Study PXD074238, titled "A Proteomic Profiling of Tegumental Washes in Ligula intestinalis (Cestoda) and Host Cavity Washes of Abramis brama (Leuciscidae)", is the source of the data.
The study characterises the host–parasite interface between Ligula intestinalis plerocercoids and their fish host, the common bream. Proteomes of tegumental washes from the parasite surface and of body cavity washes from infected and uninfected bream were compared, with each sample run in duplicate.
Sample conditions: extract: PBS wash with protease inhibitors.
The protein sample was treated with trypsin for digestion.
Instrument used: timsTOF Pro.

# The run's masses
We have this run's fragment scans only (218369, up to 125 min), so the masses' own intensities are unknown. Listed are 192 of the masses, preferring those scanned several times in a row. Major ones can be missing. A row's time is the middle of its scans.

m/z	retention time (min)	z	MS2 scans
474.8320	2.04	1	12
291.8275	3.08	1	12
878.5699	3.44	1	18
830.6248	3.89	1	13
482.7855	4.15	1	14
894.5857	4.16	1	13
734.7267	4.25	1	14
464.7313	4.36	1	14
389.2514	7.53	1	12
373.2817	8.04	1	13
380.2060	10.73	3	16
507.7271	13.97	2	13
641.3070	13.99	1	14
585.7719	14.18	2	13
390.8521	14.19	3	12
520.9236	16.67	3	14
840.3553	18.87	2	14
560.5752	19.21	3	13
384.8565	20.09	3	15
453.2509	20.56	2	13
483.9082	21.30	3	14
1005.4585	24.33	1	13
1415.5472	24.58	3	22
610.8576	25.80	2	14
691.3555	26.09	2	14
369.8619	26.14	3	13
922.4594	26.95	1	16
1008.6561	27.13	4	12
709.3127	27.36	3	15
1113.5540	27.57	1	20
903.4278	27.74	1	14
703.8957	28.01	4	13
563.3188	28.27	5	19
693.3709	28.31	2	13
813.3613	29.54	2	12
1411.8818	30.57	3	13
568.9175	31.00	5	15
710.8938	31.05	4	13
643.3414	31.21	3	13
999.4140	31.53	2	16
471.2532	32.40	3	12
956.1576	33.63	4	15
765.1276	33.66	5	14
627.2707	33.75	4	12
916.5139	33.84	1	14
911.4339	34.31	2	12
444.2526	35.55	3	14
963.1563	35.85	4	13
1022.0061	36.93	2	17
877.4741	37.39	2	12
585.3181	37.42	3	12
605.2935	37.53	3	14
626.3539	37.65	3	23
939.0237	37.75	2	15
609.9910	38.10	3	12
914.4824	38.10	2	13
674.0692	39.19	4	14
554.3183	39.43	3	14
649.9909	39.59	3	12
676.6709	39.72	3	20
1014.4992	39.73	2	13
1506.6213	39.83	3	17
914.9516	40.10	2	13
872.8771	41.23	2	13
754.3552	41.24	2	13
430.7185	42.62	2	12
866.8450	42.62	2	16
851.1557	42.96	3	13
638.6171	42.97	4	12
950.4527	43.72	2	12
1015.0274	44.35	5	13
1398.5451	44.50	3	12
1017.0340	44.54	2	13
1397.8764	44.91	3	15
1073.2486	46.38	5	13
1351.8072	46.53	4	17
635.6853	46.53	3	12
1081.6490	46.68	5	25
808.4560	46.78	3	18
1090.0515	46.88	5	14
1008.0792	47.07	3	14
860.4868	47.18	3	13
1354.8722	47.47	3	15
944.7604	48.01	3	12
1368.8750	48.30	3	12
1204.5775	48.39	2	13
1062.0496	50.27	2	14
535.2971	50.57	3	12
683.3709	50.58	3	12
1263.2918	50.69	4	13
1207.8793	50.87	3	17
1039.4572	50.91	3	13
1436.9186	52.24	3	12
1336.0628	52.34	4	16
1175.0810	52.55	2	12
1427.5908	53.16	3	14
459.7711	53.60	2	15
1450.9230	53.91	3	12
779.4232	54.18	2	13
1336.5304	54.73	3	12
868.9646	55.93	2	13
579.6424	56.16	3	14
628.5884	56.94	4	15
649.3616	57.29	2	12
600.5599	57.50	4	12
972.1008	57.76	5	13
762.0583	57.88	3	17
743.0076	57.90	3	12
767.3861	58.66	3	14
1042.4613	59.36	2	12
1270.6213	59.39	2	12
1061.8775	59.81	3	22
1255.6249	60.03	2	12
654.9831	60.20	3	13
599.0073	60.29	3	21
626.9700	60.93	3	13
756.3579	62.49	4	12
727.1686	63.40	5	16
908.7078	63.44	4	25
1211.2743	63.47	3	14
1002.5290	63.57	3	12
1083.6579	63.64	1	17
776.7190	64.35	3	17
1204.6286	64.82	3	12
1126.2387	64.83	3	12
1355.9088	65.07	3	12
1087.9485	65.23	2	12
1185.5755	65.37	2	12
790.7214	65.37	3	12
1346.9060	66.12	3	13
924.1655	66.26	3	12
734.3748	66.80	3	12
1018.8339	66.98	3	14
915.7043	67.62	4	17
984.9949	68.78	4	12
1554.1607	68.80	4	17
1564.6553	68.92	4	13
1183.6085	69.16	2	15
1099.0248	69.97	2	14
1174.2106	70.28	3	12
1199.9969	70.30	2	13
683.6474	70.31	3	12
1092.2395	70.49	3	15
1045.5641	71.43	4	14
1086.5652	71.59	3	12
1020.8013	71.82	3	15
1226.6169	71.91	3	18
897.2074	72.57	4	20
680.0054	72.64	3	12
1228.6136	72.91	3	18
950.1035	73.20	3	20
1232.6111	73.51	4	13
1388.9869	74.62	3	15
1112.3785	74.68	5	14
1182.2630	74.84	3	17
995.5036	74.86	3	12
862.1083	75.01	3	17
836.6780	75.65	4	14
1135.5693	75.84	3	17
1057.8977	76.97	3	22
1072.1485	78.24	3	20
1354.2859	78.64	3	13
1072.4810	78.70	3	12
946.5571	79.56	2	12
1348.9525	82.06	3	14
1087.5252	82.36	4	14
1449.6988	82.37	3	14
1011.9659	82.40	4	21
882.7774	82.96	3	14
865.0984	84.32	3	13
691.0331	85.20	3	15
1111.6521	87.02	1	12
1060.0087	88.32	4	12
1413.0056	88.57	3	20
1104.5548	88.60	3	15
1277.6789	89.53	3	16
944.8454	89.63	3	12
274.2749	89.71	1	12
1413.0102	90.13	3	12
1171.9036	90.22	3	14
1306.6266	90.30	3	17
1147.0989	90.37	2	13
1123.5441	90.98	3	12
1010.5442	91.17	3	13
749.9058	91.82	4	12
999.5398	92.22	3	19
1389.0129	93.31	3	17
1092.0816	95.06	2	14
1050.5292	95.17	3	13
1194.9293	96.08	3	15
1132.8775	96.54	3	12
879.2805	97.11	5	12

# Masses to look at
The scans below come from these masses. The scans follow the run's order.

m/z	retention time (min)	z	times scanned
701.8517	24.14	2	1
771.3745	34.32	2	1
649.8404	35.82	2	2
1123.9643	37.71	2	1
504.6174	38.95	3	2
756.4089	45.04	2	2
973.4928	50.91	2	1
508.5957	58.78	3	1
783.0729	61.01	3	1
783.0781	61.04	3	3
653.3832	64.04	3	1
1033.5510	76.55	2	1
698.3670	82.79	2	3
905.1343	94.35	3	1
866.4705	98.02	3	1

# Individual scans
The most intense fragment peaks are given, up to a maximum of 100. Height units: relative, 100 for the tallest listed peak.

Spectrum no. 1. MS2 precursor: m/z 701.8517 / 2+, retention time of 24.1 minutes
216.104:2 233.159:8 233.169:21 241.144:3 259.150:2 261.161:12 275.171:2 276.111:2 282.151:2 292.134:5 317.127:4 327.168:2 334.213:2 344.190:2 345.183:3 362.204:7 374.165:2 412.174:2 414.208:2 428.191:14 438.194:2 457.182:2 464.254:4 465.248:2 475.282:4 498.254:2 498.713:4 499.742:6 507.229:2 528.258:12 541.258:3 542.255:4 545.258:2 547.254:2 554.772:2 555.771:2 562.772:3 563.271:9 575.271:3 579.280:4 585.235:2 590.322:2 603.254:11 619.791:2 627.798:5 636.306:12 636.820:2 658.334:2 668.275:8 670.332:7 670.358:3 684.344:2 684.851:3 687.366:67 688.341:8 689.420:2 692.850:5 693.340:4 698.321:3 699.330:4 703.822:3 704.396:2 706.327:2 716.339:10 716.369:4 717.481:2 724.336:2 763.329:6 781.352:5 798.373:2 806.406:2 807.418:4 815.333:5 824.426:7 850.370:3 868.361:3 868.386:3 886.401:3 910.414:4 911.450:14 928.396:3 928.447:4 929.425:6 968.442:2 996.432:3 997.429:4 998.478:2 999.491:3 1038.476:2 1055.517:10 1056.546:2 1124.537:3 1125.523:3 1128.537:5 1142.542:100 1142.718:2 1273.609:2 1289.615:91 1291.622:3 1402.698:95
Potential peptides: {"IFSGSSHPDLSQK": "high"}
Peak identities:
m/z 233.169: a2
m/z 261.161: b2
m/z 275.171: y2
m/z 344.190: y6++
m/z 345.183: y3-NH3
m/z 362.204: y3
m/z 475.282: y4
m/z 499.742: y9++
m/z 528.258: y10++
m/z 555.771: b11-H2O++
m/z 562.772: y11-H2O++
m/z 563.271: y11-NH3++
m/z 579.280: b6
m/z 590.322: y5
m/z 619.791: b12-H2O++
m/z 636.306: y12-H2O++
m/z 670.332: y6-NH3
m/z 687.366: y6
m/z 688.341: a7
m/z 692.850: parent-H2O++
m/z 693.340: parent-NH3++
m/z 698.321: b7-H2O
m/z 716.339: b7
m/z 806.406: y7-H2O
m/z 824.426: y7
m/z 910.414: b9-H2O
m/z 911.450: y8
m/z 998.478: y9
m/z 1038.476: y10-NH3
m/z 1055.517: y10
m/z 1124.537: y11-H2O
m/z 1125.523: y11-NH3
m/z 1128.537: b11
m/z 1142.542: y11
m/z 1289.615: y12
m/z 1402.698: parent

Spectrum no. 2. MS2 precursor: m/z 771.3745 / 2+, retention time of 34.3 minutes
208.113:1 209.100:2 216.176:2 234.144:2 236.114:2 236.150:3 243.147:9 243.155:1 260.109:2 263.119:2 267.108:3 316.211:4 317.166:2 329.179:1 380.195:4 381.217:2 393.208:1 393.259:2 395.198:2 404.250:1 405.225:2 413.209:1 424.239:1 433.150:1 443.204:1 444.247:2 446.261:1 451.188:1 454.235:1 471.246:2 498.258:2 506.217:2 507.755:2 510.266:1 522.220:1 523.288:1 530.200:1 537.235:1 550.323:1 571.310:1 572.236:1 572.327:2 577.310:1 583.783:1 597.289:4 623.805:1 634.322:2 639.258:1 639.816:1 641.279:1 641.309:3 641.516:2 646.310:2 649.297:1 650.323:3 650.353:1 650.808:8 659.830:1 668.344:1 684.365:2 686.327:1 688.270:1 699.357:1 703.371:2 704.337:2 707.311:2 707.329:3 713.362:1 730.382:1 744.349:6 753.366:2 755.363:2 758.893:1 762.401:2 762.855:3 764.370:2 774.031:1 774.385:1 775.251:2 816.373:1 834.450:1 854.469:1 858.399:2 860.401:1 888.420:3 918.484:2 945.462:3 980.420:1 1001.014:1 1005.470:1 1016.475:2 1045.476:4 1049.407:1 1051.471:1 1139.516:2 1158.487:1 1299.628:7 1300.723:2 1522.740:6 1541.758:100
Potential peptides: {"KNPGTSVNFSEFSK": "high"}
Peak identities:
m/z 234.144: y2
m/z 243.147: b2
m/z 380.195: b4-NH3
m/z 381.217: y3
m/z 498.258: b5
m/z 507.755: b10-H2O++
m/z 510.266: y4
m/z 597.289: y5
m/z 641.309: y12-H2O++
m/z 646.310: b12-NH3++
m/z 650.323: y12++
m/z 684.365: b7
m/z 707.329: y13++
m/z 744.349: y6
m/z 762.855: parent-NH3++
m/z 858.399: y7
m/z 945.462: b9
m/z 1299.628: y12
m/z 1541.758: parent

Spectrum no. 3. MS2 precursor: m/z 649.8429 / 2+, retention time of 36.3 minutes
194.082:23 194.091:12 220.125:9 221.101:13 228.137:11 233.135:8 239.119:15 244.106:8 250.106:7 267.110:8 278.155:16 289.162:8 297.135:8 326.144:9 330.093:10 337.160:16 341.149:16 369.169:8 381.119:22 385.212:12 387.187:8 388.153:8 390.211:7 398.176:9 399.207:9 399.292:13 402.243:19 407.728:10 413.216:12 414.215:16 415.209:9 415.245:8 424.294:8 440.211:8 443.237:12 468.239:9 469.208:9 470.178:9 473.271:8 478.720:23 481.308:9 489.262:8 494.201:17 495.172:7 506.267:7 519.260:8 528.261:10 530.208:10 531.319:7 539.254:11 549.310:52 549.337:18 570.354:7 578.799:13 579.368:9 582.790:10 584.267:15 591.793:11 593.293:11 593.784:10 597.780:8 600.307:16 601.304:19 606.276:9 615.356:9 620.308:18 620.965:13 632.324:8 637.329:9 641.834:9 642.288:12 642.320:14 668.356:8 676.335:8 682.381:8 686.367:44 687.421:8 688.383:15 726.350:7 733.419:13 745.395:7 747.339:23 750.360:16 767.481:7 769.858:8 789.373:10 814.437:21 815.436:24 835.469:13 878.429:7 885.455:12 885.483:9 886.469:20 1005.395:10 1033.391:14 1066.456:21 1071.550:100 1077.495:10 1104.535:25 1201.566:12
Potential peptides: {"VQWAQHFINR": "high"}
Peak identities:
m/z 228.137: b2
m/z 289.162: y2
m/z 337.160: int AQH
m/z 385.212: y3-NH3
m/z 399.207: y6-NH3++
m/z 402.243: y3
m/z 414.215: b3
m/z 440.211: b7-H2O++
m/z 443.237: y7++
m/z 549.310: y4
m/z 591.793: y9-NH3++
m/z 600.307: y9++
m/z 686.367: y5
m/z 750.360: b6
m/z 814.437: y6
m/z 885.455: y7
m/z 1071.550: y8

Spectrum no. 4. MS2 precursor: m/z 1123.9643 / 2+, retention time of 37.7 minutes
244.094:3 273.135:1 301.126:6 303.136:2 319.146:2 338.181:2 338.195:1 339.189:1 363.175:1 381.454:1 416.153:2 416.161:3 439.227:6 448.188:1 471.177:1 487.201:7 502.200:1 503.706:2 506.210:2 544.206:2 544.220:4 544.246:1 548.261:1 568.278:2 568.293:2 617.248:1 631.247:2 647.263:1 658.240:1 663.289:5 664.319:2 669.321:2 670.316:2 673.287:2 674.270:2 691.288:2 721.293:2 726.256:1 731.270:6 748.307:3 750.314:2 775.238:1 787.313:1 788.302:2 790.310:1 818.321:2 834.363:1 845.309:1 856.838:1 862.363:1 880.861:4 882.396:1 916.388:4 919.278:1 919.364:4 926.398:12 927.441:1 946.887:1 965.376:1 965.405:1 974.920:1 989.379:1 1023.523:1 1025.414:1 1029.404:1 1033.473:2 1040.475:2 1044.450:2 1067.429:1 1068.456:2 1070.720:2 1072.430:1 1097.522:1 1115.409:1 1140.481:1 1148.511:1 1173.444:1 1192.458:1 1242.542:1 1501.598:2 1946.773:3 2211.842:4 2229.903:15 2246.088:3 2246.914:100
Potential peptides: {"NWDAGFGGGGSSNNPC[Carbamidomethyl]TETYR": "high"}
Peak identities:
m/z 244.094: int DAG
m/z 273.135: a2
m/z 301.126: b2
m/z 338.181: y2
m/z 416.153: b3
m/z 439.227: y3
m/z 487.201: b4
m/z 544.220: b5
m/z 568.278: y4
m/z 663.289: a6
m/z 669.321: y5
m/z 674.270: b6-NH3
m/z 691.288: b6
m/z 731.270: b7-NH3
m/z 748.307: b7
m/z 750.314: y14++
m/z 787.313: b8-H2O
m/z 788.302: b8-NH3
m/z 845.309: b9-NH3
m/z 862.363: b9
m/z 880.861: y17++
m/z 916.388: y18++
m/z 919.364: b10
m/z 926.398: y7
m/z 965.376: y19-NH3++
m/z 989.379: b11-NH3
m/z 1946.773: y19
m/z 2246.914: parent

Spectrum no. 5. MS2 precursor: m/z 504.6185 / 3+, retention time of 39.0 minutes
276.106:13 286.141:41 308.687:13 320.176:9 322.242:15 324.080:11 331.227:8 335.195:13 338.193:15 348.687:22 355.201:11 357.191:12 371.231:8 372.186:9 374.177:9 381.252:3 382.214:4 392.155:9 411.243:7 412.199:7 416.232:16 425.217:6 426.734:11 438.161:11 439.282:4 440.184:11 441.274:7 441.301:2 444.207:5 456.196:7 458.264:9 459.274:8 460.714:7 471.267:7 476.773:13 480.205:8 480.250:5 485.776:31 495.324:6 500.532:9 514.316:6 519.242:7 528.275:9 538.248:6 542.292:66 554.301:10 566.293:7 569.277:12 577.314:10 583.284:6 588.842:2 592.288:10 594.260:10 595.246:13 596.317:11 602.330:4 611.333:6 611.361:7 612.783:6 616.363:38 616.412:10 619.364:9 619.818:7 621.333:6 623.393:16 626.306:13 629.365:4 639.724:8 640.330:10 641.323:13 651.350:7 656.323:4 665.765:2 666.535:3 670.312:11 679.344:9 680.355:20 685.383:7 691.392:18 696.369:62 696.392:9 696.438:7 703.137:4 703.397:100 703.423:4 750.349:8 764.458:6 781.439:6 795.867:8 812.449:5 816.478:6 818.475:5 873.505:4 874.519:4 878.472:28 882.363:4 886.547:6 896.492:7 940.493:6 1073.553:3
Potential peptides: {"IKGENPGLSIGDIAK": "fairly high"}
Peak identities:
m/z 286.141: int IGD
m/z 308.687: y6++
m/z 320.176: b6++
m/z 348.687: b7++
m/z 371.231: int GLSI
m/z 476.773: y10-H2O++
m/z 485.776: y10++
m/z 542.292: b5
m/z 616.363: y6
m/z 621.333: b6-H2O
m/z 679.344: b7-NH3
m/z 685.383: y7-H2O
m/z 696.369: b7
m/z 703.397: y7
m/z 816.478: y8
m/z 873.505: y9
m/z 878.472: b9-H2O
m/z 896.492: b9

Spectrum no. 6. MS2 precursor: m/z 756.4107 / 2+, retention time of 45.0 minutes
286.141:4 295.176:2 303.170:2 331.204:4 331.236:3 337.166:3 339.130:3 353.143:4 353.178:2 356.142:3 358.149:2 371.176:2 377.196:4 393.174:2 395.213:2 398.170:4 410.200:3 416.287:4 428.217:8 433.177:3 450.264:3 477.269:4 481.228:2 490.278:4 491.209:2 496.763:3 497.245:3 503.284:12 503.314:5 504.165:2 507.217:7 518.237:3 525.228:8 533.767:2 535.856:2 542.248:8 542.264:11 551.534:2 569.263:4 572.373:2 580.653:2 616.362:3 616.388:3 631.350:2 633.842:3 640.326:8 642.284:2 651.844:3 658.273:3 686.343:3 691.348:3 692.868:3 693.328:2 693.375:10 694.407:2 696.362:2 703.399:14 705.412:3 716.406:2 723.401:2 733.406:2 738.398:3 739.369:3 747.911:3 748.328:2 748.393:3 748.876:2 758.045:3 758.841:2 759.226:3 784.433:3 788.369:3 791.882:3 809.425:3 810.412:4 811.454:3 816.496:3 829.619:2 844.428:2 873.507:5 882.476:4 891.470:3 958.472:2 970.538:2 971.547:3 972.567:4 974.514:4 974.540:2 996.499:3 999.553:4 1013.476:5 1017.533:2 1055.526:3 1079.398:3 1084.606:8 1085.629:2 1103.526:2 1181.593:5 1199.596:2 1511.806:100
Same neutral mass as scan 5, in a different charge state, but 6 min later. Recurring here: that scan's b7, y6, y7, y8 and y9.
Potential peptides: {"IKGENPGLSIGDIAK": "fairly high"}
Peak identities:
m/z 331.236: y3
m/z 477.269: y10-NH3++
m/z 503.284: y5
m/z 616.362: y6
m/z 696.362: b7
m/z 703.399: y7
m/z 747.911: parent-NH3++
m/z 816.496: y8
m/z 873.507: y9
m/z 970.538: y10
m/z 1084.606: y11
m/z 1181.593: b12

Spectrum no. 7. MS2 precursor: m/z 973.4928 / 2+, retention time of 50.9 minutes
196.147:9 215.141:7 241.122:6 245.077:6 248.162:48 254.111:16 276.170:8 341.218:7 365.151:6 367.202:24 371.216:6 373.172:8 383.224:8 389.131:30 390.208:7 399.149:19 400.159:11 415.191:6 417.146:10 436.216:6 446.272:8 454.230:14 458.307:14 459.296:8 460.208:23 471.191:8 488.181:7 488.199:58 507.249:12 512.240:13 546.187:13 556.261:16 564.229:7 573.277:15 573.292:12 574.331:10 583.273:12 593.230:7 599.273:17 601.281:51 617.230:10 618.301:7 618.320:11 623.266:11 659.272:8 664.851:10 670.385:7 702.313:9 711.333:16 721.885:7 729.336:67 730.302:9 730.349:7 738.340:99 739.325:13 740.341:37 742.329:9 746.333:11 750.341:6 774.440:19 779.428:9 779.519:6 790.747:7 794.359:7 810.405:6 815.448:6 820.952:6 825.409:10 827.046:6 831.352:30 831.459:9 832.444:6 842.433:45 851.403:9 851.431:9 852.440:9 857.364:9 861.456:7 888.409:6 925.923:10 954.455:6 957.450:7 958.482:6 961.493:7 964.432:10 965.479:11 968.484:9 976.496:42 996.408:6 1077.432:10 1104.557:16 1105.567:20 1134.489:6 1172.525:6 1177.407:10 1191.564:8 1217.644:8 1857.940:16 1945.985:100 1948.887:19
Potential peptides: {"SGDEVLQIQDSSLQGLTR": "high"}
Peak identities:
m/z 276.170: y2
m/z 341.218: int VLQ
m/z 389.131: b4
m/z 446.272: y4
m/z 488.199: b5
m/z 574.331: y5
m/z 583.273: b6-H2O
m/z 601.281: b6
m/z 664.851: y12-NH3++
m/z 670.385: y6-NH3
m/z 711.333: b7-H2O
m/z 729.336: b7
m/z 774.440: y7
m/z 779.428: y14++
m/z 825.409: b8-NH3
m/z 842.433: b8
m/z 958.482: y9-H2O
m/z 976.496: y9
m/z 1104.557: y10
m/z 1105.567: y10 M+1
m/z 1172.525: b11
m/z 1217.644: y11
m/z 1945.985: parent

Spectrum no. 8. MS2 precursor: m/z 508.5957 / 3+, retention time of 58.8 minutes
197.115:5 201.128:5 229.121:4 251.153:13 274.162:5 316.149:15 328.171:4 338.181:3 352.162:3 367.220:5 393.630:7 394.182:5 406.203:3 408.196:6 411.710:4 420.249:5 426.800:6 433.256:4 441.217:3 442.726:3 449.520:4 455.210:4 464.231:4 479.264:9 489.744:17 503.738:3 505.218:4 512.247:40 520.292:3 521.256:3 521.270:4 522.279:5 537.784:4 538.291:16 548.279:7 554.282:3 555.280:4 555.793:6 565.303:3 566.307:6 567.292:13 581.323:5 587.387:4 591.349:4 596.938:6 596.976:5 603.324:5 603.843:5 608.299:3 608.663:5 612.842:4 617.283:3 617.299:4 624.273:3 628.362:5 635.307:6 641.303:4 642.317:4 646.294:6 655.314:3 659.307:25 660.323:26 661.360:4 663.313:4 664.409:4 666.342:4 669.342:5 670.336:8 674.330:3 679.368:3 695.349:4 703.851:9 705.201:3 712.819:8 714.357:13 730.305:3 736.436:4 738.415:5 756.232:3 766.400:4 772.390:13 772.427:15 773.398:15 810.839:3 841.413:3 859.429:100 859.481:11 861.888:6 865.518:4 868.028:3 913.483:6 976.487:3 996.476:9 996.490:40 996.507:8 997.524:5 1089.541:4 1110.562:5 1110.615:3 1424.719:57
Potential peptides: {"VSDILHSIFSSYR": "high"}
Peak identities:
m/z 316.149: int SDI
m/z 338.181: y2
m/z 489.744: y8-H2O++
m/z 512.247: y4
m/z 555.280: y9++
m/z 603.324: y10-NH3++
m/z 641.303: y5-H2O
m/z 659.307: y5
m/z 666.342: b12-H2O++
m/z 669.342: y11++
m/z 703.851: y12-H2O++
m/z 772.390: y6
m/z 841.413: y7-H2O
m/z 859.429: y7
m/z 996.490: y8
m/z 1424.719: y12

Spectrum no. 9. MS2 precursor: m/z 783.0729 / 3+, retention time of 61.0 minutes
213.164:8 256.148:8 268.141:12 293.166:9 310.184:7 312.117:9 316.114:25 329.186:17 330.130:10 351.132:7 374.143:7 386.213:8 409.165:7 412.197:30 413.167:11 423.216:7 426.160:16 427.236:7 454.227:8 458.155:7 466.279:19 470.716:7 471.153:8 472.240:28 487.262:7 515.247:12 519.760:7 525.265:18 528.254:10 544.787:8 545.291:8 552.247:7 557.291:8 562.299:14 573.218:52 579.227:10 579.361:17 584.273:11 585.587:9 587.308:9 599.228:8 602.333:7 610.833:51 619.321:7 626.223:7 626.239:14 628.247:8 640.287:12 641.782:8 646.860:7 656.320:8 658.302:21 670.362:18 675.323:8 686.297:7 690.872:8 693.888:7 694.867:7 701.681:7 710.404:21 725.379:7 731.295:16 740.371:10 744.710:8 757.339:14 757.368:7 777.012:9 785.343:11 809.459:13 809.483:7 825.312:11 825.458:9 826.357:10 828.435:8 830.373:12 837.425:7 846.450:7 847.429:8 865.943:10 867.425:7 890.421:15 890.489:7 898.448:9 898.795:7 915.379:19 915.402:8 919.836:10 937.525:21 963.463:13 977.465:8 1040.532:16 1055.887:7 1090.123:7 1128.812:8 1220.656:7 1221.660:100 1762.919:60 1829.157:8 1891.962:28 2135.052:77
Potential peptides: no confident match

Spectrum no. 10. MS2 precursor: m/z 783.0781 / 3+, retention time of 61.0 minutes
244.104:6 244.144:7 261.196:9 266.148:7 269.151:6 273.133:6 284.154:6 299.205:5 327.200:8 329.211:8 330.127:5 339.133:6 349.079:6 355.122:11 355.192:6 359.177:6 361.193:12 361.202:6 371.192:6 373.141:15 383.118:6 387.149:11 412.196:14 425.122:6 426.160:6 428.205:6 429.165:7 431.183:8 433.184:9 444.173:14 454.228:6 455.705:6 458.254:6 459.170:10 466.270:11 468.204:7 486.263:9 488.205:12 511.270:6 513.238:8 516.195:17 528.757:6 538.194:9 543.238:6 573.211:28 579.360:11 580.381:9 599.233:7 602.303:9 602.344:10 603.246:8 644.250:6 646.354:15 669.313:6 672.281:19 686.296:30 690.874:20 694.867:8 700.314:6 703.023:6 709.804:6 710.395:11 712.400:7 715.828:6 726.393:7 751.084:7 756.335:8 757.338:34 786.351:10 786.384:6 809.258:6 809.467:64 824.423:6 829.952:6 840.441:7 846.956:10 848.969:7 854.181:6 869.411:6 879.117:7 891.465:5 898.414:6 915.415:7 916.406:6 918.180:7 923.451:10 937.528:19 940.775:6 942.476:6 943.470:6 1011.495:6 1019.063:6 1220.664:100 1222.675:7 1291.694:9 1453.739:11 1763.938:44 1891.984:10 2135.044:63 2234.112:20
Potential peptides: no reliable match

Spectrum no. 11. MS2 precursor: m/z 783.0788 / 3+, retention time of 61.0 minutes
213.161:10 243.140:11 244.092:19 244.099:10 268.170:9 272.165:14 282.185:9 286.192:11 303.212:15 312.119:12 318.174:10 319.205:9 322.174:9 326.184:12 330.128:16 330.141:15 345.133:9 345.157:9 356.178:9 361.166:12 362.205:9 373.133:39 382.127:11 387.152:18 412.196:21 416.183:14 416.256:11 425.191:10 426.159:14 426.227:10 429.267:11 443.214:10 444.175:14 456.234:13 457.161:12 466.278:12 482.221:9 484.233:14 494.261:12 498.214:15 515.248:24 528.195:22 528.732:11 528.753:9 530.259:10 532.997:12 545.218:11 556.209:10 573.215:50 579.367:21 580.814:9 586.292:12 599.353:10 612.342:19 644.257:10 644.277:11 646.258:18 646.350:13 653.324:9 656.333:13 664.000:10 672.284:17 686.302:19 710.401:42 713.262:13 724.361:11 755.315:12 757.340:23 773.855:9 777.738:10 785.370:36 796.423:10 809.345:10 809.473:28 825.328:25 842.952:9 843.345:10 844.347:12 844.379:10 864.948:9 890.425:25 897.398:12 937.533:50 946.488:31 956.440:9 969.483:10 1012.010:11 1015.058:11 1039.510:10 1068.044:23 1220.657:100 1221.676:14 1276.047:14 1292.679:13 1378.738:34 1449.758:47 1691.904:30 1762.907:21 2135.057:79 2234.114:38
Potential peptides: unknown

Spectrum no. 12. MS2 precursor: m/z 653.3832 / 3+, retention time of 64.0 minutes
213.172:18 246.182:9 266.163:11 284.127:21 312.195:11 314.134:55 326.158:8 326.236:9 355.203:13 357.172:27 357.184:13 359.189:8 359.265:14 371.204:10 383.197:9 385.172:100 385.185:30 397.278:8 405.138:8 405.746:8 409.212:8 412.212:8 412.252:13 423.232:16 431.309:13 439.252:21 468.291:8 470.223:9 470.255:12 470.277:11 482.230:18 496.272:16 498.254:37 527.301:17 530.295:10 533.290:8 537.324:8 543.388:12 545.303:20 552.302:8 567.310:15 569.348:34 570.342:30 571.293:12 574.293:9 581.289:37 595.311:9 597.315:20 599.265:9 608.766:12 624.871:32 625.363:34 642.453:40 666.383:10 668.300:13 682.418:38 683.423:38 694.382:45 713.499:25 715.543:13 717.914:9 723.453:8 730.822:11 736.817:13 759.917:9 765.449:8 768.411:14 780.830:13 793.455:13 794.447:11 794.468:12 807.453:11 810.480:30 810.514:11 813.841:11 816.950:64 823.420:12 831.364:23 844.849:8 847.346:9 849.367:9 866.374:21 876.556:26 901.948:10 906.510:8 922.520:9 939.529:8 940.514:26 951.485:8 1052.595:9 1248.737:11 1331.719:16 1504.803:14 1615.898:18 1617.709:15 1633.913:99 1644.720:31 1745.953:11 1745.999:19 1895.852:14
Potential peptides: {"IVLPTDAPVLEQITALHK": "high"}
Peak identities:
m/z 266.163: y2-H2O
m/z 405.746: y7++
m/z 468.291: y4
m/z 569.348: y5
m/z 624.871: y11++
m/z 682.418: y6
m/z 717.914: y13++
m/z 759.917: y14-NH3++
m/z 768.411: y14++
m/z 793.455: y7-NH3
m/z 807.453: b8
m/z 810.480: y7
m/z 816.950: y15++
m/z 906.510: b17++
m/z 939.529: y8
m/z 1052.595: y9
m/z 1248.737: y11
m/z 1615.898: y15-NH3
m/z 1745.999: y16

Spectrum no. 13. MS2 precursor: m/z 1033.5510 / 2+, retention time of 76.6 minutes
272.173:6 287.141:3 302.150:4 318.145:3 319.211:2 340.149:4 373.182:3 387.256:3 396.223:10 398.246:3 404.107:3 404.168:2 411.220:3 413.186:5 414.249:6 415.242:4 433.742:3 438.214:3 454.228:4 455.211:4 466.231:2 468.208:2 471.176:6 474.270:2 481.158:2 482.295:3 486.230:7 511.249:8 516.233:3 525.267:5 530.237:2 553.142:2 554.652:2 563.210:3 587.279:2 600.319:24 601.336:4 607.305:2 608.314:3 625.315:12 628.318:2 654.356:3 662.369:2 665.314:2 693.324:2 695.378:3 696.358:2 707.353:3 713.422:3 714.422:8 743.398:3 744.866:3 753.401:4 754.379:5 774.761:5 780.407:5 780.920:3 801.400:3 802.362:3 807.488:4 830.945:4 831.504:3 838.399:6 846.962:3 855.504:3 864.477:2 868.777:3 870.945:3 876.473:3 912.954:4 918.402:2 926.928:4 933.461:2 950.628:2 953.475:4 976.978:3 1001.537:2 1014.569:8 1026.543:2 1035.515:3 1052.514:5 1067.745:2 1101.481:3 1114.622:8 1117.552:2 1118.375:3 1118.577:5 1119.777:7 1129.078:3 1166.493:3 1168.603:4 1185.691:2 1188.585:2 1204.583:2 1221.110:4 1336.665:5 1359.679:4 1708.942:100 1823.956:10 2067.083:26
Potential peptides: {"ELDPGLQEAVSTLIWAAPR": "high"}
Peak identities:
m/z 272.173: y2
m/z 340.149: b3-H2O
m/z 396.223: int PGLQ
m/z 414.249: y4
m/z 455.211: b4
m/z 525.267: int PGLQE
m/z 600.319: y5
m/z 607.305: b6-H2O
m/z 625.315: b6
m/z 713.422: y6
m/z 953.475: b9
m/z 1014.569: y9
m/z 1035.515: b10-NH3
m/z 1052.514: b10
m/z 1336.665: b13-NH3
m/z 1708.942: y16
m/z 1823.956: y17

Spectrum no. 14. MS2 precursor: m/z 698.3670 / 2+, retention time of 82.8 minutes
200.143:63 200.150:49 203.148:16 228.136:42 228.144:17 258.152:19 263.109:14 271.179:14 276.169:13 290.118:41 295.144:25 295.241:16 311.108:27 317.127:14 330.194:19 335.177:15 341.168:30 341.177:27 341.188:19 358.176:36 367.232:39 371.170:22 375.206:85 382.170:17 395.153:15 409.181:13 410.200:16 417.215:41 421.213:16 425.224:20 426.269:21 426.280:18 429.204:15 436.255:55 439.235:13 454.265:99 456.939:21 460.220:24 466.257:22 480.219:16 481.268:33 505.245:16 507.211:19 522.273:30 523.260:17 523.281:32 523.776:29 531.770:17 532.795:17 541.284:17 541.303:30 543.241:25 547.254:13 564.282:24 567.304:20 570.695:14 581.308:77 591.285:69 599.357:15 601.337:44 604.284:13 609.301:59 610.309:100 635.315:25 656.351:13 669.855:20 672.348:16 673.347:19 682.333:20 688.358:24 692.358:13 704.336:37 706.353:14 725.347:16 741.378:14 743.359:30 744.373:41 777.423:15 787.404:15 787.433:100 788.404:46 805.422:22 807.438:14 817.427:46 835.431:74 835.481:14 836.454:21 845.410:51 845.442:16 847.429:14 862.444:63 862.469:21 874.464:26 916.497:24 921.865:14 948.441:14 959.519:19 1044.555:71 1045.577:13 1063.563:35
Potential peptides: {"NIFFSPVGISMAL": "high"}
Peak identities:
m/z 200.143: a2
m/z 228.136: b2
m/z 290.118: int SMA
m/z 358.176: b3-NH3
m/z 367.232: int PVGI
m/z 375.206: b3
m/z 421.213: y4
m/z 454.265: int PVGIS
m/z 505.245: b4-NH3
m/z 522.273: b4
m/z 581.308: a5
m/z 591.285: b5-H2O
m/z 609.301: b5
m/z 688.358: b6-H2O
m/z 706.353: b6
m/z 777.423: a7
m/z 787.404: b7-H2O
m/z 787.433: y8
m/z 788.404: b7-NH3
m/z 805.422: b7
m/z 845.410: b8-NH3
m/z 862.444: b8
m/z 874.464: y9
m/z 1044.555: b10-H2O

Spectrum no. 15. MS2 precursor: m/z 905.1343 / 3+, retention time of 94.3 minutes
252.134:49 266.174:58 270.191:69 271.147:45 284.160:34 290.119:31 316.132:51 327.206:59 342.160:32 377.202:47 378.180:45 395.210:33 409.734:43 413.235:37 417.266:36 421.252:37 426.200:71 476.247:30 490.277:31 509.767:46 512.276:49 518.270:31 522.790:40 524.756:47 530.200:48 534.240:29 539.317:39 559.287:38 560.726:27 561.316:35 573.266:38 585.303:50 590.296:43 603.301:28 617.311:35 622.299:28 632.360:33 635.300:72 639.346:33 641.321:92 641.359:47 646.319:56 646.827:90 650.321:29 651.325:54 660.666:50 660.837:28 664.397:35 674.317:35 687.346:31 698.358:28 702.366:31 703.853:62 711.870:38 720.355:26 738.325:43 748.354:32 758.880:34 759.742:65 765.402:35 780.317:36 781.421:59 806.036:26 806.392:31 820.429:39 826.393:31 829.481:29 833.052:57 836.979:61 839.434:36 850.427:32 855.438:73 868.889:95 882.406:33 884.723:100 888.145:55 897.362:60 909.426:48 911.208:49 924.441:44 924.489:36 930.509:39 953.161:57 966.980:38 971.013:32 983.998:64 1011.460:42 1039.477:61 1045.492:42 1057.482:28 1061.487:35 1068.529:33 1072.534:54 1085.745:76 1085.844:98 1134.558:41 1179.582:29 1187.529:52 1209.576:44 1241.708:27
Potential peptides: {"LTAYEAVAEGFPATLITDSMAALAMR": "fairly high"}
Peak identities:
m/z 377.202: y3
m/z 490.277: y4
m/z 524.756: y10-H2O++
m/z 561.316: y5
m/z 590.296: y11++
m/z 632.360: y6
m/z 646.827: y12++
m/z 781.421: y15++
m/z 850.427: y8
m/z 1068.529: y21++
m/z 1134.558: b11-H2O
m/z 1179.582: y11

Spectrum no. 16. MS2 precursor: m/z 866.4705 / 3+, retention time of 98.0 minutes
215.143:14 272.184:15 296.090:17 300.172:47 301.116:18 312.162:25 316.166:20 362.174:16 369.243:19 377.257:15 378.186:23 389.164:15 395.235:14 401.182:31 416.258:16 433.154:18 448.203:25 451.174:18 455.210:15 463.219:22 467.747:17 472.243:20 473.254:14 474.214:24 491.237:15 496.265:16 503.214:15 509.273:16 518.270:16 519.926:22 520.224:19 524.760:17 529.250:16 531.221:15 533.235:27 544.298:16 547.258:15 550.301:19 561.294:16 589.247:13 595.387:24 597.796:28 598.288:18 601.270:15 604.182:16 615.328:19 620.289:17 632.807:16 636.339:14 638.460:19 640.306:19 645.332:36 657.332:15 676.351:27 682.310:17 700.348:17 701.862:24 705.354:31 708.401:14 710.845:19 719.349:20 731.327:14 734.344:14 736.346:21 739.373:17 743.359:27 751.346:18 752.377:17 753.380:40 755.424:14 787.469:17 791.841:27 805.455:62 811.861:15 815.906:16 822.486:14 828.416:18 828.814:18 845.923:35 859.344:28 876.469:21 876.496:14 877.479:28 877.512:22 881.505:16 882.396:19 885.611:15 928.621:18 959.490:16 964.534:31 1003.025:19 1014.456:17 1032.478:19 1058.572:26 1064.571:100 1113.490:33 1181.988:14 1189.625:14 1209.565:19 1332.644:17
Potential peptides: {"FASTMVQTLNTILLTSAELFQLR": "low"}
Peak identities:
m/z 416.258: y3
m/z 473.254: y8-H2O++
m/z 520.224: b5-H2O
m/z 805.455: y6
m/z 876.496: y7
m/z 1064.571: y9

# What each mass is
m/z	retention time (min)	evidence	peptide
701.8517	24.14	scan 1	IFSGSSHPDLSQK
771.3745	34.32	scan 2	KNPGTSVNFSEFSK
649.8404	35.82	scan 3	VQWAQHFINR
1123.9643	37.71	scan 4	NWDAGFGGGGSSNNPC[Carbamidomethyl]TETYR
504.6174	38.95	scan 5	IKGENPGLSIGDIAK
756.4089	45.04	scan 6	IKGENPGLSIGDIAK
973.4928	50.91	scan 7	SGDEVLQIQDSSLQGLTR
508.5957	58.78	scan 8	VSDILHSIFSSYR
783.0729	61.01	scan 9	unknown
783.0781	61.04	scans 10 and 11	unknown
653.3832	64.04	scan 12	IVLPTDAPVLEQITALHK
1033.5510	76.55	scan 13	ELDPGLQEAVSTLIWAAPR
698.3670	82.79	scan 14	NIFFSPVGISMAL
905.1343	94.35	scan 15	LTAYEAVAEGFPATLITDSMAALAMR
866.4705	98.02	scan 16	FASTMVQTLNTILLTSAELFQLR (uncertain)